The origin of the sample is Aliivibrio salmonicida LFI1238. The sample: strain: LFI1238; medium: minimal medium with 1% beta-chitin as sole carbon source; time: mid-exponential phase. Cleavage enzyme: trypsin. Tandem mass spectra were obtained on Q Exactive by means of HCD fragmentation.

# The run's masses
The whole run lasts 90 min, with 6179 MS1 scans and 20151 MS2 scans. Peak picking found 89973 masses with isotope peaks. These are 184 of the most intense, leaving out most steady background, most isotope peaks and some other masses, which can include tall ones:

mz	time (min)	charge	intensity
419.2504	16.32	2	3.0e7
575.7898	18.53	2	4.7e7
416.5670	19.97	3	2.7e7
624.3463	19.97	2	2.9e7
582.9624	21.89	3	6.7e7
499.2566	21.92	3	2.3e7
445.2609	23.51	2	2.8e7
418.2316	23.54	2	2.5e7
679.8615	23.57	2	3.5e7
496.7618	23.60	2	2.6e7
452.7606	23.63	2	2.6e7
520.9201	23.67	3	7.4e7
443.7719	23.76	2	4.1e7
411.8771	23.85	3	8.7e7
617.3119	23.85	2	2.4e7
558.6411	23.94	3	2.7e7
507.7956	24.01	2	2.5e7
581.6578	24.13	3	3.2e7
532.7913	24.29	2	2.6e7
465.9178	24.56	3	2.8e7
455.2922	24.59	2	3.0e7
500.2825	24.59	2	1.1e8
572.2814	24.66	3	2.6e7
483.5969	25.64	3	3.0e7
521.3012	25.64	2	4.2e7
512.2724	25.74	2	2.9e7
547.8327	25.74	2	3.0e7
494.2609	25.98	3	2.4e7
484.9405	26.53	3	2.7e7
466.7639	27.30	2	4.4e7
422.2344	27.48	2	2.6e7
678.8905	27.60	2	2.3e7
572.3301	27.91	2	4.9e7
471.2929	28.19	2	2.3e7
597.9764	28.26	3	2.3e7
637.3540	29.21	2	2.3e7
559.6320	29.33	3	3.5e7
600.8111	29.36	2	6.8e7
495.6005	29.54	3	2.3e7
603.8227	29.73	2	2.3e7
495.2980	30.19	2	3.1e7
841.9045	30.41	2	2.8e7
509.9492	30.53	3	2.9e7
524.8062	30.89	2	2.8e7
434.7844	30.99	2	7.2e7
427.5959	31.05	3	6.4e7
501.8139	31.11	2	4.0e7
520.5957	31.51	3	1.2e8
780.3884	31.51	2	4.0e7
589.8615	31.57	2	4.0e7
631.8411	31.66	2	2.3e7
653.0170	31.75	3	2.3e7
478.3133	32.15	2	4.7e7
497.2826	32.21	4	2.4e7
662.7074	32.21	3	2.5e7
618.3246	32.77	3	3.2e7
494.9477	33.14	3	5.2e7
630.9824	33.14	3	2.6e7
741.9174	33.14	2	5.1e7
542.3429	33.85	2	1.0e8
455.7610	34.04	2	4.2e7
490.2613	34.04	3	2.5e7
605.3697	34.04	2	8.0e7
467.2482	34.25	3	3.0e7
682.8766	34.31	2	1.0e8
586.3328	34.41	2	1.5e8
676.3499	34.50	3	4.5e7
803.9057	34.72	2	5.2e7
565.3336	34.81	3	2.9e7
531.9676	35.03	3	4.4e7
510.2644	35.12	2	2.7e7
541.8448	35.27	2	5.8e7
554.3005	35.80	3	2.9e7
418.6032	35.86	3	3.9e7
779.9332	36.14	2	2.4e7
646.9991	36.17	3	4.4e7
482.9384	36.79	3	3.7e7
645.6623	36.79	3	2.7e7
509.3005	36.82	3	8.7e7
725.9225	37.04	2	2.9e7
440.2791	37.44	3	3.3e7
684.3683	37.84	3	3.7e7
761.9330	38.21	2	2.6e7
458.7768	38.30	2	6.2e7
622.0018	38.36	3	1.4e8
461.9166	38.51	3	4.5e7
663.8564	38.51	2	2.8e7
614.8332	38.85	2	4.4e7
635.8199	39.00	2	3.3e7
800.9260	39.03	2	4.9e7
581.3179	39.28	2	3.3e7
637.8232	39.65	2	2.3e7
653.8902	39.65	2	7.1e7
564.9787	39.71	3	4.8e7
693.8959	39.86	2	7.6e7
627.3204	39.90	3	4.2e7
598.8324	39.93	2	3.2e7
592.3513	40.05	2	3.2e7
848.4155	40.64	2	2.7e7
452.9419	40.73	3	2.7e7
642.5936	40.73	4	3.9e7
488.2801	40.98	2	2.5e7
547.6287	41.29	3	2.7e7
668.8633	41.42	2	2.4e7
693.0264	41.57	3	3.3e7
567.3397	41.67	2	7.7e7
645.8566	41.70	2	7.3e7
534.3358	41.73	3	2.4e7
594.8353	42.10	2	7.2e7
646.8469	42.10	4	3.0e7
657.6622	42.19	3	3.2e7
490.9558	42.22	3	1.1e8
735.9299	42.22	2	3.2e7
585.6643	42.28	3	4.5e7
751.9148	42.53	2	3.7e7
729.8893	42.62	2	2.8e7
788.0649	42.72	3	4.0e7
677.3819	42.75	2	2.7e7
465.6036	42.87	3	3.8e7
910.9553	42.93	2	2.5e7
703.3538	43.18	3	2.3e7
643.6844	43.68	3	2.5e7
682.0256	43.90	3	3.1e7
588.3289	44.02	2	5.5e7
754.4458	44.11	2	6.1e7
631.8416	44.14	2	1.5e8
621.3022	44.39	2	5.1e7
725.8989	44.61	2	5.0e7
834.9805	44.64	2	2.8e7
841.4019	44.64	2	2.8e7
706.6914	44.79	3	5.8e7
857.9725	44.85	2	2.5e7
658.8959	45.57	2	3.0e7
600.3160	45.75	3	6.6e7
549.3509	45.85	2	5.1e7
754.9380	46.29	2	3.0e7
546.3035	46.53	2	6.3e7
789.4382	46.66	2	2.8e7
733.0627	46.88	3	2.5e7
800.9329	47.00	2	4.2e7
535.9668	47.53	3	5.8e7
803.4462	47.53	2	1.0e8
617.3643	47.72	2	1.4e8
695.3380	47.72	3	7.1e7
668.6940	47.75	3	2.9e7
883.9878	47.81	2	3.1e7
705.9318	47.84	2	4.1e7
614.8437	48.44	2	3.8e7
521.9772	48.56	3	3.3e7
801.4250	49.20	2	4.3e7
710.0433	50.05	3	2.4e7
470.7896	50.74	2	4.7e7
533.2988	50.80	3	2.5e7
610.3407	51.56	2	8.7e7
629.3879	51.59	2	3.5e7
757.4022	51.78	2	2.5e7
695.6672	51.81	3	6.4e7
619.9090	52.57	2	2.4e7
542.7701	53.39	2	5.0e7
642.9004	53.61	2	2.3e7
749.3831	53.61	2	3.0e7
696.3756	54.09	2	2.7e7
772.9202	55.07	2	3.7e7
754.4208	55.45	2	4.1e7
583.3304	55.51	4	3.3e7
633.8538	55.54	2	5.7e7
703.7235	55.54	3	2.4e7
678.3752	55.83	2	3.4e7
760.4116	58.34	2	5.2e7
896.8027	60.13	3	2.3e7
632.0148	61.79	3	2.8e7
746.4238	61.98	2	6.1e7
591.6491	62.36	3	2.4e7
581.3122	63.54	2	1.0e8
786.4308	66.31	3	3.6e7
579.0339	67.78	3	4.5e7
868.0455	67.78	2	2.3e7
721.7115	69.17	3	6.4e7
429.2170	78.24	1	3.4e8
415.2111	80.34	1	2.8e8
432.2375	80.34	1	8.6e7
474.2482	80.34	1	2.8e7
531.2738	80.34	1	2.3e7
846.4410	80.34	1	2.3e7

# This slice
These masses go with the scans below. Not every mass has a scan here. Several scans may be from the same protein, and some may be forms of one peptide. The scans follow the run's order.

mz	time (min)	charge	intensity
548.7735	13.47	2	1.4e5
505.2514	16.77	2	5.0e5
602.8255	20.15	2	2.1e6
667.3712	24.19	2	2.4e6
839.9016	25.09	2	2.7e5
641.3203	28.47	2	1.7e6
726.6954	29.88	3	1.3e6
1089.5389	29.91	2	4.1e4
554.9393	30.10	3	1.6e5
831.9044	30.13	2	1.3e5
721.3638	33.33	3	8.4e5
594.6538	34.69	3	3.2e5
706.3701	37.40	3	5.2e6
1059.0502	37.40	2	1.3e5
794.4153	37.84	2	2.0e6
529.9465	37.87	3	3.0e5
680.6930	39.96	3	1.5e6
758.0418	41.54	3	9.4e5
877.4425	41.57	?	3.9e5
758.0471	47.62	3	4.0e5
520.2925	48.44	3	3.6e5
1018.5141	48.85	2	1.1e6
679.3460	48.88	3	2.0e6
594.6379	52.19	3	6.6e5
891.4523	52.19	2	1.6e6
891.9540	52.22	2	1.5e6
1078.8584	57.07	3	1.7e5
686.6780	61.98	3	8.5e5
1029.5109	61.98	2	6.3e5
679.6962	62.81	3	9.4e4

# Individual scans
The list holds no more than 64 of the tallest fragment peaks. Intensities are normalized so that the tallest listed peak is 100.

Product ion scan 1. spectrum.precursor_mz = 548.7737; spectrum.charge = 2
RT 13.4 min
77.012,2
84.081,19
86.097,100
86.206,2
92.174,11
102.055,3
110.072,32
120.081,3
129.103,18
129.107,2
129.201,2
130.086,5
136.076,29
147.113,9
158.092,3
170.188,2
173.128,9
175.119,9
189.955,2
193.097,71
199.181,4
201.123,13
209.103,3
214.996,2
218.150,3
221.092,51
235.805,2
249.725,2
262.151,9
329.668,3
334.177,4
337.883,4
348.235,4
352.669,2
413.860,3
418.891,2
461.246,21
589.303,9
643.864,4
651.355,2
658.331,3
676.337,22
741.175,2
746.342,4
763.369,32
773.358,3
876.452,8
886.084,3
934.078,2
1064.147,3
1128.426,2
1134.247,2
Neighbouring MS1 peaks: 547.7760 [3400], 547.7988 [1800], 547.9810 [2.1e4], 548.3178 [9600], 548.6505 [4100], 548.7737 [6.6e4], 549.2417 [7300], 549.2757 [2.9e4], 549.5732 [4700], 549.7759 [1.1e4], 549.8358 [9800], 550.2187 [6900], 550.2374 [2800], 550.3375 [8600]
Ions assigned: 86.10 [immonium L/I], 136.08 [immonium Y], 158.09 [y1-NH3], 173.13 [internal LS-CO], 175.12 [y1], 193.10 [a2], 201.12 [internal LS], 221.09 [b2], 262.15 [y2], 329.67 [y6-H2O++], 334.18 [b3], 461.25 [y4], 589.30 [y5], 658.33 [y6-H2O], 676.34 [y6], 746.34 [y7-NH3], 763.37 [y7], 876.45 [y8]
Candidate peptides:
#1 GYLSSQAQSR, probability 0.99

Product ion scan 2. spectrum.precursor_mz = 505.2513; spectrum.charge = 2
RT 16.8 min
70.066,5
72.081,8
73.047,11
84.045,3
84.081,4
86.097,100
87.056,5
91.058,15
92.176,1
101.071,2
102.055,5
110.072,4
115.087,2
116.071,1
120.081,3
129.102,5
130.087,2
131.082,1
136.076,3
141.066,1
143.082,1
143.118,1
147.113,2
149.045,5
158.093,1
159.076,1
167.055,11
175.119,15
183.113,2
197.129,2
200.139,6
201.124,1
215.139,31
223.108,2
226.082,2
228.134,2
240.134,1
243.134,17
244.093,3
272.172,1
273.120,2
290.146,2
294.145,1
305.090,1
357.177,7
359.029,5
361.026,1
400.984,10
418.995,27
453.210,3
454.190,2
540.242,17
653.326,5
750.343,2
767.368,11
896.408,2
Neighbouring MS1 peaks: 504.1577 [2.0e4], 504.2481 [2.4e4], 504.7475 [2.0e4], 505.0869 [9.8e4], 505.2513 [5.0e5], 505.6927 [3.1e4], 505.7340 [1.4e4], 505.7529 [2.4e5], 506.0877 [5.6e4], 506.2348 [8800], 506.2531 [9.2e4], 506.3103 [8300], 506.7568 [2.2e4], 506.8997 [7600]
Ions assigned: 84.05 [immonium E-H2O], 86.10 [immonium L/I], 87.06 [immonium N], 102.06 [immonium E], 136.08 [immonium Y], 158.09 [y1-NH3], 175.12 [y1], 183.11 [internal IS-H2O], 200.14 [internal NI-CO], 201.12 [internal IS], 215.14 [a2], 226.08 [internal EN-H2O], 228.13 [internal NI], 243.13 [b2], 244.09 [internal EN], 273.12 [y2-NH3], 290.15 [y2], 357.18 [b3], 453.21 [y3], 540.24 [y4], 653.33 [y5], 750.34 [y6-NH3], 767.37 [y6], 896.41 [y7]
Candidate peptides:
#1 IENISYDR, probability 0.99

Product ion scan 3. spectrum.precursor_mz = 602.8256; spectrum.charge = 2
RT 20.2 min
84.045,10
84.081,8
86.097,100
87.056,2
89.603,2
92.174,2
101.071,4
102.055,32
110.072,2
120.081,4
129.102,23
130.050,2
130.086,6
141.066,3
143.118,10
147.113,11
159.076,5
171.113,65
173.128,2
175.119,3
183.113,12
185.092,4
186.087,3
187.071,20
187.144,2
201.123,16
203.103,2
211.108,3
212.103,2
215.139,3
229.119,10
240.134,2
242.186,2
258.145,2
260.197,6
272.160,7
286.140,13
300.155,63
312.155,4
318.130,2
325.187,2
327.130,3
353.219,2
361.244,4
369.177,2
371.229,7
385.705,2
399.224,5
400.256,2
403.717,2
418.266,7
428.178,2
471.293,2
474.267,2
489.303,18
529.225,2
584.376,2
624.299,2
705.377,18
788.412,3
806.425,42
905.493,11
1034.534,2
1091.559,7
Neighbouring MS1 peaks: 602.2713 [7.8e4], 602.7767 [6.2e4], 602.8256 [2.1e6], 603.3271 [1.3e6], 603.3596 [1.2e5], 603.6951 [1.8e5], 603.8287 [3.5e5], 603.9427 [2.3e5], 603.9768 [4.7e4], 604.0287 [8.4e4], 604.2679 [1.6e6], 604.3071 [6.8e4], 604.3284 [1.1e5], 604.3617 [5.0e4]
Ions assigned: 84.05 [immonium E-H2O], 84.08 [immonium K-NH3], 86.10 [immonium L/I], 102.06 [immonium E], 129.10 [y1-H2O], 130.09 [y1-NH3], 141.07 [internal GT-H2O], 143.12 [a2], 147.11 [y1], 159.08 [internal GT], 171.11 [b2], 173.13 [internal VT-CO], 183.11 [internal VT-H2O], 185.09 [internal TT-H2O], 187.07 [internal GE], 187.14 [internal TL-CO], 201.12 [internal VT], 203.10 [internal TT], 211.11 [internal EV-H2O], 215.14 [internal TL], 229.12 [internal EV], 242.19 [y2-H2O], 260.20 [y2], 272.16 [a3], 286.14 [internal GEV], 300.16 [b3], 318.13 [internal TTD], 361.24 [y3], 371.23 [a4], 399.22 [b4], 400.26 [y4-H2O], 403.72 [y8++], 418.27 [y4], 471.29 [y5-H2O], 489.30 [y5], 705.38 [y7], 788.41 [y8-H2O], 806.43 [y8], 905.49 [y9], 1034.53 [y10], 1091.56 [y11]
Candidate peptides:
#1 LGEVTTDAGTLK, probability 0.99

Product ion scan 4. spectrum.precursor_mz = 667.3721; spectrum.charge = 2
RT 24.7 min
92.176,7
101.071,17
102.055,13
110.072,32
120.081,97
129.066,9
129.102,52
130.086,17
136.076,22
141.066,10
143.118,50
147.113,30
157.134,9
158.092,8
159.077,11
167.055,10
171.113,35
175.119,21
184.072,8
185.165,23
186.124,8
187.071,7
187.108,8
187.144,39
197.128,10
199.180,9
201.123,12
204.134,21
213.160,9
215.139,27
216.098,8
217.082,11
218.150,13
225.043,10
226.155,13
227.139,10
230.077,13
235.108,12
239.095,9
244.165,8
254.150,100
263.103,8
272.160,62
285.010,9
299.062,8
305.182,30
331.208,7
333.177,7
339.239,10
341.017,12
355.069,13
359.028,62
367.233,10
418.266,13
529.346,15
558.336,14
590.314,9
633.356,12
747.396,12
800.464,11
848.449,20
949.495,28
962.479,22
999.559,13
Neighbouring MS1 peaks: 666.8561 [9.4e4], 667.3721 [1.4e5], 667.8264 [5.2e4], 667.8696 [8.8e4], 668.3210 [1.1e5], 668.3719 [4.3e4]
Ions assigned: 101.07 [immonium Q], 129.10 [y1-H2O], 130.09 [y1-NH3], 143.12 [a2], 147.11 [y1], 171.11 [b2], 186.12 [y2-H2O], 187.11 [y2-NH3], 204.13 [y2], 244.17 [a3], 254.15 [b3-H2O], 272.16 [b3], 305.18 [y3], 367.23 [b4-H2O], 418.27 [y4], 633.36 [y6], 747.40 [y7], 848.45 [y8], 949.50 [y9]
Candidate peptides:
#1 GLTLTTNSQLTGK, probability 0.99

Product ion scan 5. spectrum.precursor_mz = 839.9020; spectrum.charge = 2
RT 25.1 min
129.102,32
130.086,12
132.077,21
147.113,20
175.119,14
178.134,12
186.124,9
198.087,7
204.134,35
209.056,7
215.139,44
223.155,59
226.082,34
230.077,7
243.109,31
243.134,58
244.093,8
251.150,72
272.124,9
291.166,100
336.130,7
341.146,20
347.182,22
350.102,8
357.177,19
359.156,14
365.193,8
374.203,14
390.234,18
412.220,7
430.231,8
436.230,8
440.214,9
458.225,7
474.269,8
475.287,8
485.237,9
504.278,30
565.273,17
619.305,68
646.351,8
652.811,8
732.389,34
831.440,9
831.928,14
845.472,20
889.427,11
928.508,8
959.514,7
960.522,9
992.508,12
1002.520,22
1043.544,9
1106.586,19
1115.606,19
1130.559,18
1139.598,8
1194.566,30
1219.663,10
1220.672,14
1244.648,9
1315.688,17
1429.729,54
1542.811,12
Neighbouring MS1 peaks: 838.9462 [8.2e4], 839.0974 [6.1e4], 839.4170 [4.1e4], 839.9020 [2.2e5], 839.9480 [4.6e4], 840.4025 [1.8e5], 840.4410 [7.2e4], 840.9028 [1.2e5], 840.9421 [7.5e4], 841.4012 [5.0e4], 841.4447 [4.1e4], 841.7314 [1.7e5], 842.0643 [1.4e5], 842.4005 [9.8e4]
Ions assigned: 129.10 [y1-H2O], 130.09 [y1-NH3], 147.11 [y1], 186.12 [y2-H2O], 204.13 [y2], 215.14 [a2], 226.08 [internal EN-H2O], 230.08 [internal DN], 243.11 [internal NQ], 243.13 [b2], 244.09 [internal EN], 291.17 [y3], 350.10 [internal SDM[Oxidation]], 357.18 [b3], 390.23 [y4], 485.24 [b4], 504.28 [y5], 619.31 [y6], 652.81 [y12-H2O++], 732.39 [y7], 845.47 [y8], 928.51 [y9-CH4SO], 992.51 [y9], 1043.54 [y10-CH4SO], 1194.57 [y11]
Candidate peptides:
#1 LENQSDM[Oxidation]LIDNVSGK, probability 0.99

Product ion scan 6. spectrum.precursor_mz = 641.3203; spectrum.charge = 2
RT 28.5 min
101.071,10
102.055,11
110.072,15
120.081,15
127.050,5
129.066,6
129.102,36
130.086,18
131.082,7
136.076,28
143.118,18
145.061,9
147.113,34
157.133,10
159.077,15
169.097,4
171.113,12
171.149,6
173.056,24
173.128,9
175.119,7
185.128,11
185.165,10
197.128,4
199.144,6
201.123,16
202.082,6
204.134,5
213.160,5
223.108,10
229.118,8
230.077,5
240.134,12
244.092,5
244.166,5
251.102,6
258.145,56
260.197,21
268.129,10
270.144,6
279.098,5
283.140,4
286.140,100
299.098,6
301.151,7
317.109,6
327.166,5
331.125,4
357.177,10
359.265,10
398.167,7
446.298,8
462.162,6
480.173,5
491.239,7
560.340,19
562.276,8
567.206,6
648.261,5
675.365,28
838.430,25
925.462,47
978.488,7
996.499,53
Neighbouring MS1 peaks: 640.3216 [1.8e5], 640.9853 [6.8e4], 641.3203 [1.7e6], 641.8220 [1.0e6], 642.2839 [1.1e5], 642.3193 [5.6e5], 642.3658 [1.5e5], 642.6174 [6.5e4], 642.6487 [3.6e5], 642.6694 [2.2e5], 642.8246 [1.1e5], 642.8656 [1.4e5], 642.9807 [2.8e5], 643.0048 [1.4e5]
Ions assigned: 129.10 [y1-H2O], 130.09 [y1-NH3], 131.08 [internal AS-CO], 136.08 [immonium Y], 143.12 [internal GI-CO], 145.06 [a2], 147.11 [y1], 157.13 [internal IA-CO], 159.08 [internal AS], 171.11 [internal GI], 173.06 [b2], 185.13 [internal IA], 185.17 [internal VI-CO], 202.08 [internal NS], 213.16 [internal VI], 223.11 [internal SY-CO], 230.08 [internal DN], 251.10 [internal SY], 258.15 [a3], 260.20 [y2], 268.13 [b3-H2O], 279.10 [internal YD], 283.14 [internal NSV-H2O], 286.14 [b3], 299.10 [internal DNS-H2O], 301.15 [internal NSV], 317.11 [internal DNS], 357.18 [b4], 359.27 [y3], 446.30 [y4], 480.17 [internal SYDN], 560.34 [y5], 675.37 [y6], 838.43 [y7], 925.46 [y8], 978.49 [y9-H2O], 996.50 [y9]
Candidate peptides:
#1 DGIASYDNSVIK, probability 0.99

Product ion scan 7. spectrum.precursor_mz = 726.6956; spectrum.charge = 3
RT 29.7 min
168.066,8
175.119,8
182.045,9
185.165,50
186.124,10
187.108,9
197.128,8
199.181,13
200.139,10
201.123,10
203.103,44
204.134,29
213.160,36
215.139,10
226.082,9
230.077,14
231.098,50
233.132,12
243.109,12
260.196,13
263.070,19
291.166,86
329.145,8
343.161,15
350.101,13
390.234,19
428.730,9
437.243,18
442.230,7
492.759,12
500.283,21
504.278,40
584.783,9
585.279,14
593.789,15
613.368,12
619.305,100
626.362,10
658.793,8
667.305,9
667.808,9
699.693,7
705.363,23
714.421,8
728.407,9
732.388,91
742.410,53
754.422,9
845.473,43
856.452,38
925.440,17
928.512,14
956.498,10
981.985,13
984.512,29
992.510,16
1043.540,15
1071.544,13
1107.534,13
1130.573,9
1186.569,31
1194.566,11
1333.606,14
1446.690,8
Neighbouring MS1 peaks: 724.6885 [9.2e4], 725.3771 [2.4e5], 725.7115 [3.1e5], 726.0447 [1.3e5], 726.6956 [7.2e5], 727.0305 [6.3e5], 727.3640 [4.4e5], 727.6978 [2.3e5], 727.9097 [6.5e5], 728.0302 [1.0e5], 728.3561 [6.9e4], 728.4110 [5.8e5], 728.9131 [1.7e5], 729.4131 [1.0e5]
Compared with scan 5, this peptide measures about 499.28 Da heavier. Recurring here: that scan's y3, y4, y5, y6, y7, y8, y9 and y11. Shifted by that mass: that scan's b2 to 742.41 (b6 here), b3 to 856.45 (b7 here), b4 to 984.51 (b8 here).
Ions assigned: 186.12 [y2-H2O], 187.11 [y2-NH3], 203.10 [a2], 204.13 [y2], 230.08 [internal DN], 231.10 [b2], 243.11 [internal NQ], 263.07 [internal DM[Oxidation]], 291.17 [y3], 329.15 [internal DNV], 343.16 [internal IDN], 350.10 [internal SDM[Oxidation]], 390.23 [y4], 428.73 [b7++], 442.23 [internal IDNV], 492.76 [b8++], 500.28 [b4], 504.28 [y5], 584.78 [b10-H2O++], 585.28 [b10-NH3++], 593.79 [b10++], 613.37 [b5], 619.31 [y6], 658.79 [b11-NH3++], 667.31 [b11++], 667.81 [b11++ isotope], 705.36 [p-CH4SO+++], 732.39 [y7], 742.41 [b6], 845.47 [y8], 856.45 [b7], 928.51 [y9-CH4SO], 984.51 [b8], 992.51 [y9], 1043.54 [y10-CH4SO], 1071.54 [b9], 1107.53 [y10], 1130.57 [y11-CH4SO], 1186.57 [b10], 1194.57 [y11], 1333.61 [b11], 1446.69 [b12]
Candidate peptides:
#1 TELRLENQSDM[Oxidation]LIDNVSGK, probability 0.99

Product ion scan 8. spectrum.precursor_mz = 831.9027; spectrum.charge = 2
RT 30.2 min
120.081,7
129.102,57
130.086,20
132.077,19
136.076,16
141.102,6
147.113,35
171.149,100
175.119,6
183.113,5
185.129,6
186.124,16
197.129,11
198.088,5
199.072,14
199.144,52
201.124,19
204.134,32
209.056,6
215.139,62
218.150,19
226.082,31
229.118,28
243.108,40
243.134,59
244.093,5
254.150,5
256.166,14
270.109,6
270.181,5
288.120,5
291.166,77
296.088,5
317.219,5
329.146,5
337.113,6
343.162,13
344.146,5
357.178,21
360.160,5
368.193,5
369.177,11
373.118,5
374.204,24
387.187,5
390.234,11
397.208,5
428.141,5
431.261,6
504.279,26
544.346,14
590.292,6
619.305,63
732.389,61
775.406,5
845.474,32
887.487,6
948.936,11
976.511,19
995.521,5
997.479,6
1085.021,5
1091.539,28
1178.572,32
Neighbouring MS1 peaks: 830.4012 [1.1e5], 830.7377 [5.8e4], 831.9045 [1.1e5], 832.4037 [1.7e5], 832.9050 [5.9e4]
Relative to scan 5, this peptide measures about 16.00 Da lighter. Recurring here: that scan's y1, y2, y3, y4, y5, y6, y7 and y8. Moved by the same mass: that scan's y9 to 976.51, y11 to 1178.57.
Ions assigned: 129.10 [y1-H2O], 130.09 [y1-NH3], 147.11 [y1], 186.12 [y2-H2O], 201.12 [internal ID-CO], 204.13 [y2], 215.14 [a2], 226.08 [internal EN-H2O], 229.12 [internal ID], 243.11 [internal NQ], 243.13 [b2], 244.09 [internal EN], 291.17 [y3], 329.15 [internal DNV], 343.16 [internal IDN], 357.18 [b3], 360.16 [internal DML], 390.23 [y4], 504.28 [y5], 619.31 [y6], 732.39 [y7], 845.47 [y8], 976.51 [y9], 1091.54 [y10], 1178.57 [y11]
Candidate peptides:
#1 LENQSDMLIDNVSGK, probability 0.99

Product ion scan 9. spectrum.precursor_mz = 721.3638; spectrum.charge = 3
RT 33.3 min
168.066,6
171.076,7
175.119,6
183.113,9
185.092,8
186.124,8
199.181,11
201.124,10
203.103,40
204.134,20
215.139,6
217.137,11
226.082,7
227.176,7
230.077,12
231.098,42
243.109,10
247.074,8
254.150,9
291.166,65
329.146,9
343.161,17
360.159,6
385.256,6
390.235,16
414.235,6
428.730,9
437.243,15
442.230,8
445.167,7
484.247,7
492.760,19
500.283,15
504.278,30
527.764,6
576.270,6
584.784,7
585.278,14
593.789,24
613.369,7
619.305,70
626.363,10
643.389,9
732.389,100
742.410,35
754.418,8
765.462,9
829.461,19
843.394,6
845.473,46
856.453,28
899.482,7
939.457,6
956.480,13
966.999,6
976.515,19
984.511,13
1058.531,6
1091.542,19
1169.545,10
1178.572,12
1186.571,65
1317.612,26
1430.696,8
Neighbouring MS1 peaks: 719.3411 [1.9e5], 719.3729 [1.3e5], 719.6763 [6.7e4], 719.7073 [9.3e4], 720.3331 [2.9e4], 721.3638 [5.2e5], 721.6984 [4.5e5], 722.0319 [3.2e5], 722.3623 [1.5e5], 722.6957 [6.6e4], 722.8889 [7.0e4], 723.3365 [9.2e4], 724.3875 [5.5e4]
Compared with scan 7, this peptide measures about 16.00 Da lighter. Recurring here: that scan's b10++, y2, y3, y4, y5, y6, y7 and y8. Moved by the same mass: scan 7's b11 to 1317.61, b12 to 1430.70, y9 to 976.52, y10 to 1091.54, y11 to 1178.57.
Ions assigned: 186.12 [y2-H2O], 199.18 [internal LI-CO], 203.10 [a2], 204.13 [y2], 227.18 [internal LI], 230.08 [internal DN], 231.10 [b2], 243.11 [internal NQ], 247.07 [internal DM], 291.17 [y3], 329.15 [internal DNV], 343.16 [internal IDN], 360.16 [internal DML], 390.24 [y4], 414.24 [y8-H2O++], 428.73 [b7++], 442.23 [internal IDNV], 445.17 [internal NQSD], 484.25 [b8-NH3++], 492.76 [b8++], 500.28 [b4], 504.28 [y5], 527.76 [b9-NH3++], 584.78 [b10-H2O++], 585.28 [b10-NH3++], 593.79 [b10++], 613.37 [b5], 619.31 [y6], 732.39 [y7], 742.41 [b6], 845.47 [y8], 856.45 [b7], 976.52 [y9], 984.51 [b8], 1091.54 [y10], 1169.55 [b10-NH3], 1178.57 [y11], 1186.57 [b10], 1317.61 [b11], 1430.70 [b12]
Candidate peptides:
#1 TELRLENQSDMLIDNVSGK, probability 0.99

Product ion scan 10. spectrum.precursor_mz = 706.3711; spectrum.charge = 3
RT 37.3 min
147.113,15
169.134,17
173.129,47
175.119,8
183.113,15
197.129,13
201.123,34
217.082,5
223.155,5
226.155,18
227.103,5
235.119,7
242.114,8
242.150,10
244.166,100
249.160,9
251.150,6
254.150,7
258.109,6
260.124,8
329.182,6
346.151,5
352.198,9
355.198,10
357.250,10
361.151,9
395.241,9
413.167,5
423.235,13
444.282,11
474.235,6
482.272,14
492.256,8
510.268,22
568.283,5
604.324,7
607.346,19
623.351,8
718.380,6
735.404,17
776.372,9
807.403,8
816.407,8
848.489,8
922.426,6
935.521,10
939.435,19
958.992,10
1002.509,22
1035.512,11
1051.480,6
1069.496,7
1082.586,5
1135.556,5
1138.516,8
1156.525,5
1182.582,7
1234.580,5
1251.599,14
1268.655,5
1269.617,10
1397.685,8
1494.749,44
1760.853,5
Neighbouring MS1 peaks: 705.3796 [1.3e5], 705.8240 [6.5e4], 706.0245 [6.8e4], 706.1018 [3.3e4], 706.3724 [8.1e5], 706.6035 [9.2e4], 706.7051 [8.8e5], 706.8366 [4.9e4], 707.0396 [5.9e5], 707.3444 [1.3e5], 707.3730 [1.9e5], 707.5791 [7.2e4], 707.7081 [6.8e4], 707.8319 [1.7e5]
Ions assigned: 147.11 [y1], 173.13 [a2], 183.11 [b2-H2O], 201.12 [b2], 223.16 [internal IH-CO], 226.16 [y2-H2O], 227.10 [internal PE], 235.12 [internal HP], 242.11 [internal SAT-H2O], 242.15 [internal LQ], 244.17 [y2], 251.15 [internal IH], 254.15 [b3-H2O], 260.12 [internal SAT], 329.18 [internal SLQ], 352.20 [internal TIH], 355.20 [b4-H2O], 357.25 [y3], 413.17 [internal PEGE], 423.24 [internal ATIH], 444.28 [y4], 607.35 [y5], 623.35 [b6], 718.38 [y6-NH3], 735.40 [y6], 807.40 [y14-H2O++], 816.41 [y14++], 848.49 [y7], 935.52 [y8], 958.99 [y17++], 1002.51 [y18++], 1035.51 [b10], 1082.59 [y9], 1182.58 [b11], 1251.60 [b12-H2O], 1268.66 [y11], 1269.62 [b12], 1397.69 [y12], 1494.75 [y13], 1760.85 [b16]
Candidate peptides:
#1 ISATIHPEGEFSLQYSLPK, probability 0.99

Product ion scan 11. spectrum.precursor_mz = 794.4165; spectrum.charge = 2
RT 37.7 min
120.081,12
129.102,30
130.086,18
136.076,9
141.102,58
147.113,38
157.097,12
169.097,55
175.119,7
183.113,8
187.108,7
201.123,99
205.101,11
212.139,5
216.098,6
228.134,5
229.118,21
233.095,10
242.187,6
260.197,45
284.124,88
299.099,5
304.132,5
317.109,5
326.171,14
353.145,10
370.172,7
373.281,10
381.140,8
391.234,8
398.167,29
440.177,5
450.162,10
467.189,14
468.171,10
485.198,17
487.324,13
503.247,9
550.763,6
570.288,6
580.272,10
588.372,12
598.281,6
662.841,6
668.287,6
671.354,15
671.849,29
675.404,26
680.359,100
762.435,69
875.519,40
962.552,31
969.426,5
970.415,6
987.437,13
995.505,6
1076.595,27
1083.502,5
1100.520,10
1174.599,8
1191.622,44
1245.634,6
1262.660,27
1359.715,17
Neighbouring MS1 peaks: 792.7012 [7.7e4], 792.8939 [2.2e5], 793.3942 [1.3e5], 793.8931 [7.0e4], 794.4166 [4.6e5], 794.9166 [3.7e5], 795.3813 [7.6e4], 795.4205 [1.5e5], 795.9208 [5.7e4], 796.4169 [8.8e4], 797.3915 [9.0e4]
Ions assigned: 129.10 [y1-H2O], 130.09 [y1-NH3], 141.10 [internal PA-CO], 147.11 [y1], 169.10 [internal PA], 201.12 [a2], 216.10 [internal TN], 228.13 [internal NI], 229.12 [b2], 242.19 [y2-H2O], 260.20 [y2], 284.12 [internal PAD], 299.10 [internal DNS-H2O], 317.11 [internal DNS], 326.17 [b3], 373.28 [y3], 398.17 [internal PADN], 485.20 [internal PADNS], 487.32 [y4], 588.37 [y5], 598.28 [internal PADNSL], 671.35 [y13-H2O++], 671.85 [y13-NH3++], 675.40 [y6], 680.36 [y13++], 762.44 [y7], 875.52 [y8], 962.55 [y9], 1076.60 [y10], 1083.50 [b11-H2O], 1174.60 [y11-NH3], 1191.62 [y11], 1245.63 [y12-NH3], 1262.66 [y12], 1359.72 [y13]
Candidate peptides:
#1 DLPADNSLSSTNILK, probability 0.99

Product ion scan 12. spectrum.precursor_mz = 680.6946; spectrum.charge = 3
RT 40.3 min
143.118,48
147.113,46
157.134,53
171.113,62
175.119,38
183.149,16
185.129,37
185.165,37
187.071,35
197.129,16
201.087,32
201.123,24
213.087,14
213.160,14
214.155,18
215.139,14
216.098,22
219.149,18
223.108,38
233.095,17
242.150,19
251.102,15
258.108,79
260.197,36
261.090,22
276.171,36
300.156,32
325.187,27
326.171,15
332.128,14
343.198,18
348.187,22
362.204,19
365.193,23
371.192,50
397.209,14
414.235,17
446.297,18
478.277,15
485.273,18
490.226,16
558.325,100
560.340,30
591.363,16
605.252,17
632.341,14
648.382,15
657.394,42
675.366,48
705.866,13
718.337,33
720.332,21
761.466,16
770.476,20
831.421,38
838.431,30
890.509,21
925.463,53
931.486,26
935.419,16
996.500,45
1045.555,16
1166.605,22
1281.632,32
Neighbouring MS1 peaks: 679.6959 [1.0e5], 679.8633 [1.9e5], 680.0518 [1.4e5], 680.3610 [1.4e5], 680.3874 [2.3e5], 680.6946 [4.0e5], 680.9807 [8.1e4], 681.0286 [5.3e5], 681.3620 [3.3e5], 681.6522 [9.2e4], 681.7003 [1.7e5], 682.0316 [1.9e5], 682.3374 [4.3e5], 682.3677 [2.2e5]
Relative to scan 6, the neutral mass is about 758.44 Da heavier. Shared peaks include that scan's y1, y2, y4, y5, y6, y7, y8 and y9. Shifted by that mass: scan 6's b2 to 931.49 (b9 here).
Ions assigned: 143.12 [a2], 147.11 [y1], 171.11 [b2], 215.14 [y4-NH3++], 242.15 [internal GIA], 258.11 [internal GEA], 260.20 [y2], 300.16 [b3], 343.20 [a4], 371.19 [b4], 414.24 [internal KDGI], 446.30 [y4], 560.34 [y5], 675.37 [y6], 838.43 [y7], 925.46 [y8], 931.49 [b9], 996.50 [y9], 1166.61 [y11], 1281.63 [y12]
Candidate peptides:
#1 IGEAIFKDGIASYDNSVIK, probability 0.99
Apparently also in the isolation window: LNHLIGIEYSQIVPLNSK (3+), giving 348.19 [y3], 365.19 [b3], 478.28 [b4], 558.33 [y5], 591.36 [b5], 648.38 [b6], 657.39 [y6], 761.47 [b7], 770.48 [y7], 890.51 [b8]

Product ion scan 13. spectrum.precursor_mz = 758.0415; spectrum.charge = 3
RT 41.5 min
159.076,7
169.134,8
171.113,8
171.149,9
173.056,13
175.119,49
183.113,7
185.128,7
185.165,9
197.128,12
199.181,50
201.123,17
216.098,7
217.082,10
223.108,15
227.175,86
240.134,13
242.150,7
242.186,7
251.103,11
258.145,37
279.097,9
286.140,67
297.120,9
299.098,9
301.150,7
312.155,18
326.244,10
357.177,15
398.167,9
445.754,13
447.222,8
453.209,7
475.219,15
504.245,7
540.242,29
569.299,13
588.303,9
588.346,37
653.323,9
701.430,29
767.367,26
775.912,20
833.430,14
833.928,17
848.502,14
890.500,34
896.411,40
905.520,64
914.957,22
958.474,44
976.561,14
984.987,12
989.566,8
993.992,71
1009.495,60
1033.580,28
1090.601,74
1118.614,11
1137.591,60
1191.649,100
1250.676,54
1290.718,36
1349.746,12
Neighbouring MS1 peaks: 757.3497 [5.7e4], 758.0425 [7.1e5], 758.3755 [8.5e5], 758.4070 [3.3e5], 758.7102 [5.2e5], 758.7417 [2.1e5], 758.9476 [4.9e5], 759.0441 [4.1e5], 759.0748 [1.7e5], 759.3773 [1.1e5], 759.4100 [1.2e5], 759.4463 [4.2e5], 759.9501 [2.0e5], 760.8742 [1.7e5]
Relative to scan 6, this peptide measures about 990.48 Da heavier. Shared peaks include that scan's b2, b3 and b4. Moved by the same mass: scan 6's y1 to 1137.59 (y9 here), y2 to 1250.68 (y10 here), y3 to 1349.75 (y11 here).
Ions assigned: 159.08 [internal AS], 171.11 [internal GI], 173.06 [b2], 175.12 [y1], 183.11 [internal IS-H2O], 185.13 [internal IA], 201.12 [internal IS], 223.11 [internal SY-CO], 242.15 [internal GIA], 242.19 [internal IK], 251.10 [internal SY], 258.15 [a3], 279.10 [internal YD], 286.14 [b3], 301.15 [internal NSV], 357.18 [b4], 453.21 [y3], 540.24 [y4], 569.30 [y9++], 653.32 [y5], 767.37 [y6], 775.91 [y13++], 833.43 [y14++], 833.93 [y14++ isotope], 896.41 [y7], 914.96 [y15++], 958.47 [y16++], 984.99 [y17-H2O++], 993.99 [y17++], 1009.50 [y8], 1137.59 [y9], 1250.68 [y10], 1349.75 [y11]
Candidate peptides:
#1 DGIASYDNSVIKIENISYDR, probability 0.99

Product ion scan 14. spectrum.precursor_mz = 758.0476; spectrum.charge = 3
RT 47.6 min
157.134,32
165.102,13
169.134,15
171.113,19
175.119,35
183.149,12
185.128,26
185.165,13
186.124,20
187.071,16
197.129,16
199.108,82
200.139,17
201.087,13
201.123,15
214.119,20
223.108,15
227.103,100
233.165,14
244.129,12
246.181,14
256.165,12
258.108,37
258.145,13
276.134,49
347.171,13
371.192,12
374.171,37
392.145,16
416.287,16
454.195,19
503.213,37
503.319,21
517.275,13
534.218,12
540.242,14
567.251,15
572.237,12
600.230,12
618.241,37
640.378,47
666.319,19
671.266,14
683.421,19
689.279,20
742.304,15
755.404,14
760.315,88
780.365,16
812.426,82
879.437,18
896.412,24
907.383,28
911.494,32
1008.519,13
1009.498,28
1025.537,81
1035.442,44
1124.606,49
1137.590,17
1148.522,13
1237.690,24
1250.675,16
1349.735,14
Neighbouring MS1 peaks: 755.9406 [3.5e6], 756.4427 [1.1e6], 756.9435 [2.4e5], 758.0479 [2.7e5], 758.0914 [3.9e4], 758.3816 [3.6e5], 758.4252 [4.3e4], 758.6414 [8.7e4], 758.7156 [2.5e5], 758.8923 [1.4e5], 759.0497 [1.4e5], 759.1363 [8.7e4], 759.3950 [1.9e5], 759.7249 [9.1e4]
The same precursor as scan 13, but 6 min later. Recurring here: scan 13's y1, y4, y7, y8, y9, y10 and y11.
Ions assigned: 175.12 [y1], 258.15 [a3], 540.24 [y4], 896.41 [y7], 1009.50 [y8], 1137.59 [y9], 1250.68 [y10], 1349.74 [y11]
Candidate peptides:
#1 DGIASYDNSVIKIENISYDR, probability 0.90

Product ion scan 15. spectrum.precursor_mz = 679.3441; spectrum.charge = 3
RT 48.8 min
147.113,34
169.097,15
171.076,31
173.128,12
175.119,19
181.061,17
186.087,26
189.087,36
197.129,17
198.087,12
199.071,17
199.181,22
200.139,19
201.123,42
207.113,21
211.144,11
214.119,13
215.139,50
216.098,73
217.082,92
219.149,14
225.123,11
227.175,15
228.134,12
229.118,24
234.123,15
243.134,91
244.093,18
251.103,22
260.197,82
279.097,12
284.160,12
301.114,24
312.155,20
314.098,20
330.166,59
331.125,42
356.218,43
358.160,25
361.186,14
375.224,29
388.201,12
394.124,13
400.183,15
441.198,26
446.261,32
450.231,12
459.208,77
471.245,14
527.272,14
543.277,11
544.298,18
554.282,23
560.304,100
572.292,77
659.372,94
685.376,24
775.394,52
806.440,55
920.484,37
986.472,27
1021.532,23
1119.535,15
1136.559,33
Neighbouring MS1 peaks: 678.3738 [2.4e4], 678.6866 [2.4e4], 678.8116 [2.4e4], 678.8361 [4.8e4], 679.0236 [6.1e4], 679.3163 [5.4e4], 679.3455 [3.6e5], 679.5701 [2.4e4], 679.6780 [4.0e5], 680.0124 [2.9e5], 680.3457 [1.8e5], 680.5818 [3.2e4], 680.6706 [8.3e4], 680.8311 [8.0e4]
Ions assigned: 147.11 [y1], 173.13 [internal IS-CO], 186.09 [internal NA], 189.09 [a2], 198.09 [internal SQ-H2O], 199.07 [b2-H2O], 199.18 [internal LI-CO], 201.12 [internal IS], 214.12 [internal VN], 215.14 [internal LE-CO], 216.10 [internal SQ], 217.08 [b2], 225.12 [internal LE-H2O], 227.18 [internal LI], 229.12 [internal DL], 243.13 [internal LE], 244.09 [internal QD], 260.20 [y2], 301.11 [internal NAD], 312.16 [b3-H2O], 330.17 [b3], 331.13 [internal SQD], 356.22 [internal LEL], 358.16 [internal DLE], 361.19 [internal NFV], 375.22 [y3], 400.18 [internal VNAD], 441.20 [b4-H2O], 446.26 [y4], 459.21 [b4], 471.25 [internal DLEL], 543.28 [y5-NH3], 544.30 [a5], 554.28 [b5-H2O], 560.30 [y5], 572.29 [b5], 659.37 [y6], 685.38 [b6], 806.44 [y7], 920.48 [y8], 1021.53 [y9], 1119.54 [y10-NH3], 1136.56 [y10]
Candidate peptides:
#1 TDLELISQDTNFVNADLK, probability 0.99

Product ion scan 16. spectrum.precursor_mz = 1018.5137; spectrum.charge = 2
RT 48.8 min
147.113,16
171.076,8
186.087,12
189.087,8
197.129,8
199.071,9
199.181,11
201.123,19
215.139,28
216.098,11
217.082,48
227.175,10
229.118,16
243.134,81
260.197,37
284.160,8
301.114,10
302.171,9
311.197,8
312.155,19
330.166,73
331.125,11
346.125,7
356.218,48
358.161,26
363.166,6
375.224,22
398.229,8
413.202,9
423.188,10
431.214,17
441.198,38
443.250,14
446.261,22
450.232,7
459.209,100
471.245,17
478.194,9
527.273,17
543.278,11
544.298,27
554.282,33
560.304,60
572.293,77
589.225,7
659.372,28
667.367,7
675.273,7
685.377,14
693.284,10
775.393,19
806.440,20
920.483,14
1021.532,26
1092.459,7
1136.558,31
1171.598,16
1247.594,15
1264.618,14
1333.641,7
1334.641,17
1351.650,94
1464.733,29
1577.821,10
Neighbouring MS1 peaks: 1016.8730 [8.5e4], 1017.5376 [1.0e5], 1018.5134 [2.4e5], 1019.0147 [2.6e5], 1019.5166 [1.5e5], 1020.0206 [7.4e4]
Same neutral mass as scan 15, in a different charge state and at about the same time. Recurring here: that scan's y3, y4, y5, y6, y7, y8, y9 and y10.
Ions assigned: 147.11 [y1], 186.09 [internal NA], 189.09 [a2], 199.07 [b2-H2O], 199.18 [internal LI-CO], 201.12 [internal IS], 215.14 [internal LE-CO], 216.10 [internal SQ], 217.08 [b2], 227.18 [internal LI], 229.12 [internal DL], 243.13 [internal LE], 260.20 [y2], 301.11 [internal NAD], 302.17 [a3], 312.16 [b3-H2O], 330.17 [b3], 331.13 [internal SQD], 356.22 [internal LEL], 358.16 [internal DLE], 363.17 [internal TNF], 375.22 [y3], 431.21 [a4], 441.20 [b4-H2O], 443.25 [internal ELIS], 446.26 [y4], 459.21 [b4], 471.25 [internal DLEL], 478.19 [internal DTNF], 543.28 [y5-NH3], 544.30 [a5], 554.28 [b5-H2O], 560.30 [y5], 572.29 [b5], 659.37 [y6], 667.37 [b6-H2O], 685.38 [b6], 806.44 [y7], 920.48 [y8], 1021.53 [y9], 1136.56 [y10], 1247.59 [y11-NH3], 1264.62 [y11], 1333.64 [y12-H2O], 1351.65 [y12], 1464.73 [y13], 1577.82 [y14]
Candidate peptides:
#1 TDLELISQDTNFVNADLK, probability 0.99

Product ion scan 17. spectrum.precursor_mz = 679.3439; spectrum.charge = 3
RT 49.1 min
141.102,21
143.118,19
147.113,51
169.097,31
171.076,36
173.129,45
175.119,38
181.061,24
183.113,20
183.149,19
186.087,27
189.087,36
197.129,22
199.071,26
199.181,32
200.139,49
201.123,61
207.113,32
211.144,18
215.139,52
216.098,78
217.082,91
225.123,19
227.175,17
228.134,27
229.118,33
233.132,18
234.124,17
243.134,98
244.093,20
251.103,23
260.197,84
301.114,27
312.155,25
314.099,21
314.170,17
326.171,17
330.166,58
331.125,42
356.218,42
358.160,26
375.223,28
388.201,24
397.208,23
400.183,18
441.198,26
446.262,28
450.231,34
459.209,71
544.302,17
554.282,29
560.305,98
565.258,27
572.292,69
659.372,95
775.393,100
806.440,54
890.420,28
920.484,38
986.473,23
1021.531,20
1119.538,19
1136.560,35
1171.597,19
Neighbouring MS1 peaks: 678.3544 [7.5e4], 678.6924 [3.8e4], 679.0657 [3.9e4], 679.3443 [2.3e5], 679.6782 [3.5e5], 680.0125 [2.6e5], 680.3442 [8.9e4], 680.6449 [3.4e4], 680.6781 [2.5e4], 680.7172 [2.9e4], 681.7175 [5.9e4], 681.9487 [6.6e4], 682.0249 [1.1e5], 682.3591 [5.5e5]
Same precursor as scan 15 and at about the same time. Shared peaks include that scan's y3, y4, y5, y6, y7, y8, y9 and y10.
Ions assigned: 147.11 [y1], 173.13 [internal IS-CO], 183.11 [internal IS-H2O], 186.09 [internal NA], 189.09 [a2], 199.07 [b2-H2O], 199.18 [internal LI-CO], 201.12 [internal IS], 215.14 [internal LE-CO], 216.10 [internal SQ], 217.08 [b2], 225.12 [internal LE-H2O], 227.18 [internal LI], 229.12 [internal DL], 243.13 [internal LE], 244.09 [internal QD], 260.20 [y2], 301.11 [internal NAD], 312.16 [b3-H2O], 330.17 [b3], 331.13 [internal SQD], 356.22 [internal LEL], 358.16 [internal DLE], 375.22 [y3], 400.18 [internal VNAD], 441.20 [b4-H2O], 446.26 [y4], 459.21 [b4], 544.30 [a5], 554.28 [b5-H2O], 560.31 [y5], 572.29 [b5], 659.37 [y6], 806.44 [y7], 920.48 [y8], 1021.53 [y9], 1119.54 [y10-NH3], 1136.56 [y10]
Candidate peptides:
#1 TDLELISQDTNFVNADLK, probability 0.99

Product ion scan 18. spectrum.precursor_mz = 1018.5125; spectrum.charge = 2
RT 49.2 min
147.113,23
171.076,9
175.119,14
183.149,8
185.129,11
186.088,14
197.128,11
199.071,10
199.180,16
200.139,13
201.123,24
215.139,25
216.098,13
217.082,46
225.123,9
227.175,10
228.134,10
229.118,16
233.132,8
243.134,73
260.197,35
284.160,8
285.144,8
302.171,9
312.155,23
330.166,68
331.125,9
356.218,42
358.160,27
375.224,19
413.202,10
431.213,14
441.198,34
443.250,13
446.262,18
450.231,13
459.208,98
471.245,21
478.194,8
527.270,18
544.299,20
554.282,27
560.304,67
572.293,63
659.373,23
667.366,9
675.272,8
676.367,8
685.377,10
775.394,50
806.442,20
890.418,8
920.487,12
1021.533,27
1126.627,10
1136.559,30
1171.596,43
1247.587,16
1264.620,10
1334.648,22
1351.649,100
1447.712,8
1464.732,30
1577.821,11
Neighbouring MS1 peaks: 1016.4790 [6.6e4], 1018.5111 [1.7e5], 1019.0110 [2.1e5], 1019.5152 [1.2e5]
The same neutral mass as scan 15, at another charge and at about the same time. The peaks in common include scan 15's y3, y4, y5, y6, y7, y8, y9 and y10.
Ions assigned: 147.11 [y1], 186.09 [internal NA], 199.07 [b2-H2O], 199.18 [internal LI-CO], 201.12 [internal IS], 215.14 [internal LE-CO], 216.10 [internal SQ], 217.08 [b2], 225.12 [internal LE-H2O], 227.18 [internal LI], 229.12 [internal DL], 243.13 [internal LE], 260.20 [y2], 302.17 [a3], 312.16 [b3-H2O], 330.17 [b3], 331.13 [internal SQD], 356.22 [internal LEL], 358.16 [internal DLE], 375.22 [y3], 431.21 [a4], 441.20 [b4-H2O], 443.25 [internal ELIS], 446.26 [y4], 459.21 [b4], 471.25 [internal DLEL], 478.19 [internal DTNF], 544.30 [a5], 554.28 [b5-H2O], 560.30 [y5], 572.29 [b5], 659.37 [y6], 667.37 [b6-H2O], 685.38 [b6], 806.44 [y7], 920.49 [y8], 1021.53 [y9], 1136.56 [y10], 1247.59 [y11-NH3], 1264.62 [y11], 1351.65 [y12], 1447.71 [y13-NH3], 1464.73 [y13], 1577.82 [y14]
Candidate peptides:
#1 TDLELISQDTNFVNADLK, probability 0.99

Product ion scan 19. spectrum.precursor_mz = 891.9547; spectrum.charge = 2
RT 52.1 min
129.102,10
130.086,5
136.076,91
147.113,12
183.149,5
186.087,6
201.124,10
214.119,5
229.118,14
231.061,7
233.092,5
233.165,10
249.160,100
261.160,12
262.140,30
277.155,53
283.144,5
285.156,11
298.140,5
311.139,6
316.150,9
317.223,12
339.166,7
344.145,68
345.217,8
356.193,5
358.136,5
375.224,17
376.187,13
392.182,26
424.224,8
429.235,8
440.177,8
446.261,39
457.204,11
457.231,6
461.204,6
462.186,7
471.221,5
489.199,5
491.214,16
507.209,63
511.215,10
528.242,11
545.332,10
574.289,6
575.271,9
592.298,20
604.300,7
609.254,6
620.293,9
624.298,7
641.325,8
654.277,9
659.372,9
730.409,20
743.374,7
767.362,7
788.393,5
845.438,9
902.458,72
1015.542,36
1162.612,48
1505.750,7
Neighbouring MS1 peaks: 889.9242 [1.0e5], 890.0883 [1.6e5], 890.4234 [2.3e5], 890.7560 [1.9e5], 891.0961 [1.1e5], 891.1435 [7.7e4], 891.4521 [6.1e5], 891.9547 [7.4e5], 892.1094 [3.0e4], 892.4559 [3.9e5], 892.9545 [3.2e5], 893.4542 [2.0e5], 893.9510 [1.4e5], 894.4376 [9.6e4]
Ions assigned: 129.10 [y1-H2O], 130.09 [y1-NH3], 136.08 [immonium Y], 147.11 [y1], 186.09 [internal AN], 201.12 [internal LD-CO], 214.12 [internal NV], 229.12 [internal LD], 231.06 [internal DD], 233.17 [internal IF-CO], 249.16 [a2], 261.16 [internal IF], 262.14 [y2], 277.16 [b2], 285.16 [internal ANV], 344.15 [internal LDD], 356.19 [internal ANVA], 358.14 [internal GDAN], 375.22 [y3], 376.19 [internal DIF], 392.18 [b3], 429.24 [y4-NH3], 446.26 [y4], 457.23 [internal LDDI], 489.20 [b4-H2O], 491.21 [internal DDIF], 507.21 [b4], 545.33 [y5], 592.30 [a5], 620.29 [b5], 659.37 [y6], 730.41 [y7], 767.36 [b6], 845.44 [y8], 902.46 [y9], 1015.54 [y10], 1162.61 [y11], 1505.75 [y14]
Candidate peptides:
#1 YLDDIFIGDANVAIDK via the M+1 peak, probability 0.99

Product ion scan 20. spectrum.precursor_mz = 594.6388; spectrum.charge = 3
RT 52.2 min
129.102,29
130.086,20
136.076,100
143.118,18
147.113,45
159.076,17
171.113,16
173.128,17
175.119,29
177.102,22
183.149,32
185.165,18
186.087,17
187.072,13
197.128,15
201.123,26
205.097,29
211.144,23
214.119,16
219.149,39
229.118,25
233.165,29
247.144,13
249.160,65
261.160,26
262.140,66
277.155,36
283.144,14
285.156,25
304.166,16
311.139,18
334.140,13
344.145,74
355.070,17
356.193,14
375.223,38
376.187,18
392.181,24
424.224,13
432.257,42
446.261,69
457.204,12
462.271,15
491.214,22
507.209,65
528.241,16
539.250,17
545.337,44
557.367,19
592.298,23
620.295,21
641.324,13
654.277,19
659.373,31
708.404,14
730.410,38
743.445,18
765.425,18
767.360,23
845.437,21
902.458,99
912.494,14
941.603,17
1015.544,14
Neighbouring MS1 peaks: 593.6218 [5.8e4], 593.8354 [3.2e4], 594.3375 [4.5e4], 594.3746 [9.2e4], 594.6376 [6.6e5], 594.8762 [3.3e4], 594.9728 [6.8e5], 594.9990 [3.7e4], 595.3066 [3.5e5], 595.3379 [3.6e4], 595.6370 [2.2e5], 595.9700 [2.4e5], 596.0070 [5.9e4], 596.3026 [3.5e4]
Ions assigned: 129.10 [y1-H2O], 130.09 [y1-NH3], 136.08 [immonium Y], 143.12 [internal IG-CO], 147.11 [y1], 171.11 [internal IG], 186.09 [internal AN], 201.12 [internal LD-CO], 214.12 [internal NV], 229.12 [internal LD], 233.17 [internal IF-CO], 249.16 [a2], 261.16 [internal IF], 262.14 [y2], 277.16 [b2], 285.16 [internal ANV], 344.15 [internal LDD], 356.19 [internal ANVA], 375.22 [y3], 376.19 [internal DIF], 392.18 [b3], 446.26 [y4], 491.21 [internal DDIF], 507.21 [b4], 592.30 [a5], 620.30 [b5], 659.37 [y6], 730.41 [y7], 767.36 [b6], 845.44 [y8], 902.46 [y9], 1015.54 [y10]
Candidate peptides:
#1 YLDDIFIGDANVAIDK, probability 0.99
Apparently also in the isolation window: ADIPLSEM[Oxidation]FGYIGSLR (3+), giving 175.12 [y1], 187.07 [b2], 432.26 [y4], 545.34 [y5], 708.40 [y6], 765.43 [y7], 912.49 [y8]

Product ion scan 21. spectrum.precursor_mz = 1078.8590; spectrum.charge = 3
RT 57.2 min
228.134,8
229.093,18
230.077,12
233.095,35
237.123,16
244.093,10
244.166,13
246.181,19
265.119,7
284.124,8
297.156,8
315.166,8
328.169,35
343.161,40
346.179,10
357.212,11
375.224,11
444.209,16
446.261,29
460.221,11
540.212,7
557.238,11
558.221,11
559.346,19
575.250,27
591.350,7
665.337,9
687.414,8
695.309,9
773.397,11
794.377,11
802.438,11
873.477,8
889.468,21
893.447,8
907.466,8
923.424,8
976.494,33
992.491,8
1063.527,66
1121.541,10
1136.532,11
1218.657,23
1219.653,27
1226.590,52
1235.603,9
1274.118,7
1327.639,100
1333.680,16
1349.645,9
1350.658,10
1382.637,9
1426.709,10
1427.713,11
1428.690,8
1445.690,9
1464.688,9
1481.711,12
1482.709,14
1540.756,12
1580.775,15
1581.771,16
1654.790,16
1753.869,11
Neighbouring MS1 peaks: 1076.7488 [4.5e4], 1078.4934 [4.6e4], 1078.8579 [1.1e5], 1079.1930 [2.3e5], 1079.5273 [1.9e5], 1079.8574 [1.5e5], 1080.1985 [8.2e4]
Ions assigned: 228.13 [internal IN], 229.09 [internal NN], 230.08 [internal ND], 233.10 [b2], 237.12 [internal TY-CO], 244.09 [internal NE], 246.18 [y2], 265.12 [internal TY], 297.16 [internal SNI-H2O], 315.17 [internal SNI], 328.17 [b3-H2O], 343.16 [internal IND], 346.18 [b3], 357.21 [y3-H2O], 375.22 [y3], 444.21 [internal TIND], 446.26 [y4], 460.22 [b4], 557.24 [b5-H2O], 558.22 [b5-NH3], 559.35 [y5], 575.25 [b5], 802.44 [y7], 889.47 [y8], 976.49 [y9], 1063.53 [y10], 1226.59 [y11], 1327.64 [y12], 1382.64 [b12], 1426.71 [y13], 1427.71 [y13 isotope], 1464.69 [b13-NH3], 1481.71 [b13], 1482.71 [b13 isotope], 1540.76 [y14], 1580.78 [b14], 1581.77 [b14 isotope], 1654.79 [y15], 1753.87 [y16]
Candidate peptides:
#1 MTINDIESNIHNVVNNVTYSSSNELAEVK, probability 0.99

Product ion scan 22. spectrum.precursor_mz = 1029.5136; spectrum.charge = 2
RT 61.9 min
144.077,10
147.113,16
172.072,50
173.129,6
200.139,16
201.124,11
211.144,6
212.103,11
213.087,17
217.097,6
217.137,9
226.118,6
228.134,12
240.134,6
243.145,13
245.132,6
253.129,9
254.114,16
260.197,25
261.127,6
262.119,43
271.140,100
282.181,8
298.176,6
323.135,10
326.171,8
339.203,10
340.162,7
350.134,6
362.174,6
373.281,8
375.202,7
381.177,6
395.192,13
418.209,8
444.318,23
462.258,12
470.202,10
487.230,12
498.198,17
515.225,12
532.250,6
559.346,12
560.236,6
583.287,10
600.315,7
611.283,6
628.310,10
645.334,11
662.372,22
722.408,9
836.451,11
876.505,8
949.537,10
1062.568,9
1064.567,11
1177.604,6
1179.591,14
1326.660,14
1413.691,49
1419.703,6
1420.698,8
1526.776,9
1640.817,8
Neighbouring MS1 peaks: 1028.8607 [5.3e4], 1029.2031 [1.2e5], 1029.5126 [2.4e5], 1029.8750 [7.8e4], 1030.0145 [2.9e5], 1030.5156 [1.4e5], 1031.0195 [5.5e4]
Ions assigned: 144.08 [a2], 147.11 [y1], 172.07 [b2], 173.13 [internal IS-CO], 200.14 [internal NI-CO], 201.12 [internal IS], 228.13 [internal NI], 243.15 [a3], 253.13 [b3-H2O], 254.11 [b3-NH3], 260.20 [y2], 262.12 [internal FN], 271.14 [b3], 350.13 [internal SFD], 373.28 [y3], 375.20 [internal FNI], 418.21 [b4], 444.32 [y4], 515.23 [b5-NH3], 532.25 [b5], 559.35 [y5], 628.31 [b6-NH3], 645.33 [b6], 722.41 [y6], 836.45 [y7], 949.54 [y8], 1064.57 [y9], 1179.59 [y10], 1326.66 [y11], 1413.69 [y12], 1526.78 [y13], 1640.82 [y14]
Candidate peptides:
#1 NGVFNISFDDLNYDALIK, probability 0.99

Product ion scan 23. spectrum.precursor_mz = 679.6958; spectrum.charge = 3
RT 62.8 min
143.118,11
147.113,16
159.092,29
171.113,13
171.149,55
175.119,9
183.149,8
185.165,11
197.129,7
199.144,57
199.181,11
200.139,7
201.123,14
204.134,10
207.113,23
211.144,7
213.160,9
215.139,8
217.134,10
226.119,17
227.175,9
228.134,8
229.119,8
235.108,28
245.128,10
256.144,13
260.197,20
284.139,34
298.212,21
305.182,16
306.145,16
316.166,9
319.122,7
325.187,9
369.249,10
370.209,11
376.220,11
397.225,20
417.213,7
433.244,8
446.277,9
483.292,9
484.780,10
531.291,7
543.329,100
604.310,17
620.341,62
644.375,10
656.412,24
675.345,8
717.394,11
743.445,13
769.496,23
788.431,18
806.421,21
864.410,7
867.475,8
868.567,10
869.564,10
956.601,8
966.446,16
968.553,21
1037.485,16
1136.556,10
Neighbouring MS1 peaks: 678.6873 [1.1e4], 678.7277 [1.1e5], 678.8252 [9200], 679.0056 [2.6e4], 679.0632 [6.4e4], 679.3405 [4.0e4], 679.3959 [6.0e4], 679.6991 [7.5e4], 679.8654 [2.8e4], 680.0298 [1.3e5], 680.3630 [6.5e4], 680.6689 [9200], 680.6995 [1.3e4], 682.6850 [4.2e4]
Ions assigned: 147.11 [y1], 159.09 [immonium W], 204.13 [y2], 207.11 [a2], 228.13 [internal IGG], 235.11 [b2], 298.21 [internal IAI], 305.18 [y3], 306.15 [b3], 316.17 [internal PFA], 369.25 [internal AIAI], 376.22 [y4], 417.21 [internal PFAT], 604.31 [b7], 620.34 [y6], 717.39 [b8], 788.43 [b9], 806.42 [y7], 966.45 [y8], 1037.49 [y9], 1136.56 [y10]
Candidate peptides:
#1 YAAIGGAIAIVAC[Carbamidomethyl]WPFATGK, probability 0.99

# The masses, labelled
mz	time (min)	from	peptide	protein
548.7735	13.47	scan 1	GYLSSQAQSR	Lipoprotein (B6EHR3)
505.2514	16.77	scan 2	IENISYDR	Lipoprotein (B6EHR3)
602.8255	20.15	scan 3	LGEVTTDAGTLK	Lipoprotein (B6EHR3)
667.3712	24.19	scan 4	GLTLTTNSQLTGK	Lipoprotein (B6EHR3)
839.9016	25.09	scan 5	LENQSDM[Oxidation]LIDNVSGK	Lipoprotein (B6EHR3)
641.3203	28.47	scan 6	DGIASYDNSVIK	Lipoprotein (B6EHR3)
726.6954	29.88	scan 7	TELRLENQSDM[Oxidation]LIDNVSGK	Lipoprotein (B6EHR3)
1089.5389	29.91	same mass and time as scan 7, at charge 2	TELRLENQSDM[Oxidation]LIDNVSGK	Lipoprotein (B6EHR3)
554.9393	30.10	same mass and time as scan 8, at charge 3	LENQSDMLIDNVSGK	Lipoprotein (B6EHR3)
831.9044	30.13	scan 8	LENQSDMLIDNVSGK	Lipoprotein (B6EHR3)
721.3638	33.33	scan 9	TELRLENQSDMLIDNVSGK	Lipoprotein (B6EHR3)
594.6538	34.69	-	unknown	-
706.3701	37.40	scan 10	ISATIHPEGEFSLQYSLPK	Lipoprotein (B6EHR3)
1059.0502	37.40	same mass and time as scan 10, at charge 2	ISATIHPEGEFSLQYSLPK	Lipoprotein (B6EHR3)
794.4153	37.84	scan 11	DLPADNSLSSTNILK	Lipoprotein (B6EHR3)
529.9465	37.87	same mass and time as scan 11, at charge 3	DLPADNSLSSTNILK	Lipoprotein (B6EHR3)
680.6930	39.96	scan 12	IGEAIFKDGIASYDNSVIK	Lipoprotein (B6EHR3)
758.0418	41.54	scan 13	DGIASYDNSVIKIENISYDR	Lipoprotein (B6EHR3)
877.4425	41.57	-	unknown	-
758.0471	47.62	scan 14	DGIASYDNSVIKIENISYDR	Lipoprotein (B6EHR3)
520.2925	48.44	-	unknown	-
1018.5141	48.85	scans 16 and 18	TDLELISQDTNFVNADLK	Lipoprotein (B6EHR3)
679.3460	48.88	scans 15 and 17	TDLELISQDTNFVNADLK	Lipoprotein (B6EHR3)
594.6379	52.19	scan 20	YLDDIFIGDANVAIDK	Lipoprotein (B6EHR3)
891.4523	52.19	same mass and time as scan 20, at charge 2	YLDDIFIGDANVAIDK	Lipoprotein (B6EHR3)
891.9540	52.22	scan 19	YLDDIFIGDANVAIDK via the M+1 peak	Lipoprotein (B6EHR3)
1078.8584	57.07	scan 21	MTINDIESNIHNVVNNVTYSSSNELAEVK	Lipoprotein (B6EHR3)
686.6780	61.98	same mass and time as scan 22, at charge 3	NGVFNISFDDLNYDALIK	Lipoprotein (B6EHR3)
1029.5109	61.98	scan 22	NGVFNISFDDLNYDALIK	Lipoprotein (B6EHR3)
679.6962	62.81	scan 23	YAAIGGAIAIVAC[Carbamidomethyl]WPFATGK	Lipoprotein (B6EHR3)

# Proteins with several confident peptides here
- Scans 1, 2, 3, 4, 5, 6, 7, 8, 9, 10, 11, 12, 13, 14, 15, 16, 17, 18, 19, 20, 21, 22 and 23: 16 peptides of Lipoprotein (VSAL_I2040, B6EHR3). These scans cover residues 7-63, 115-145, 159-196 and 201-290 of its 433 residues.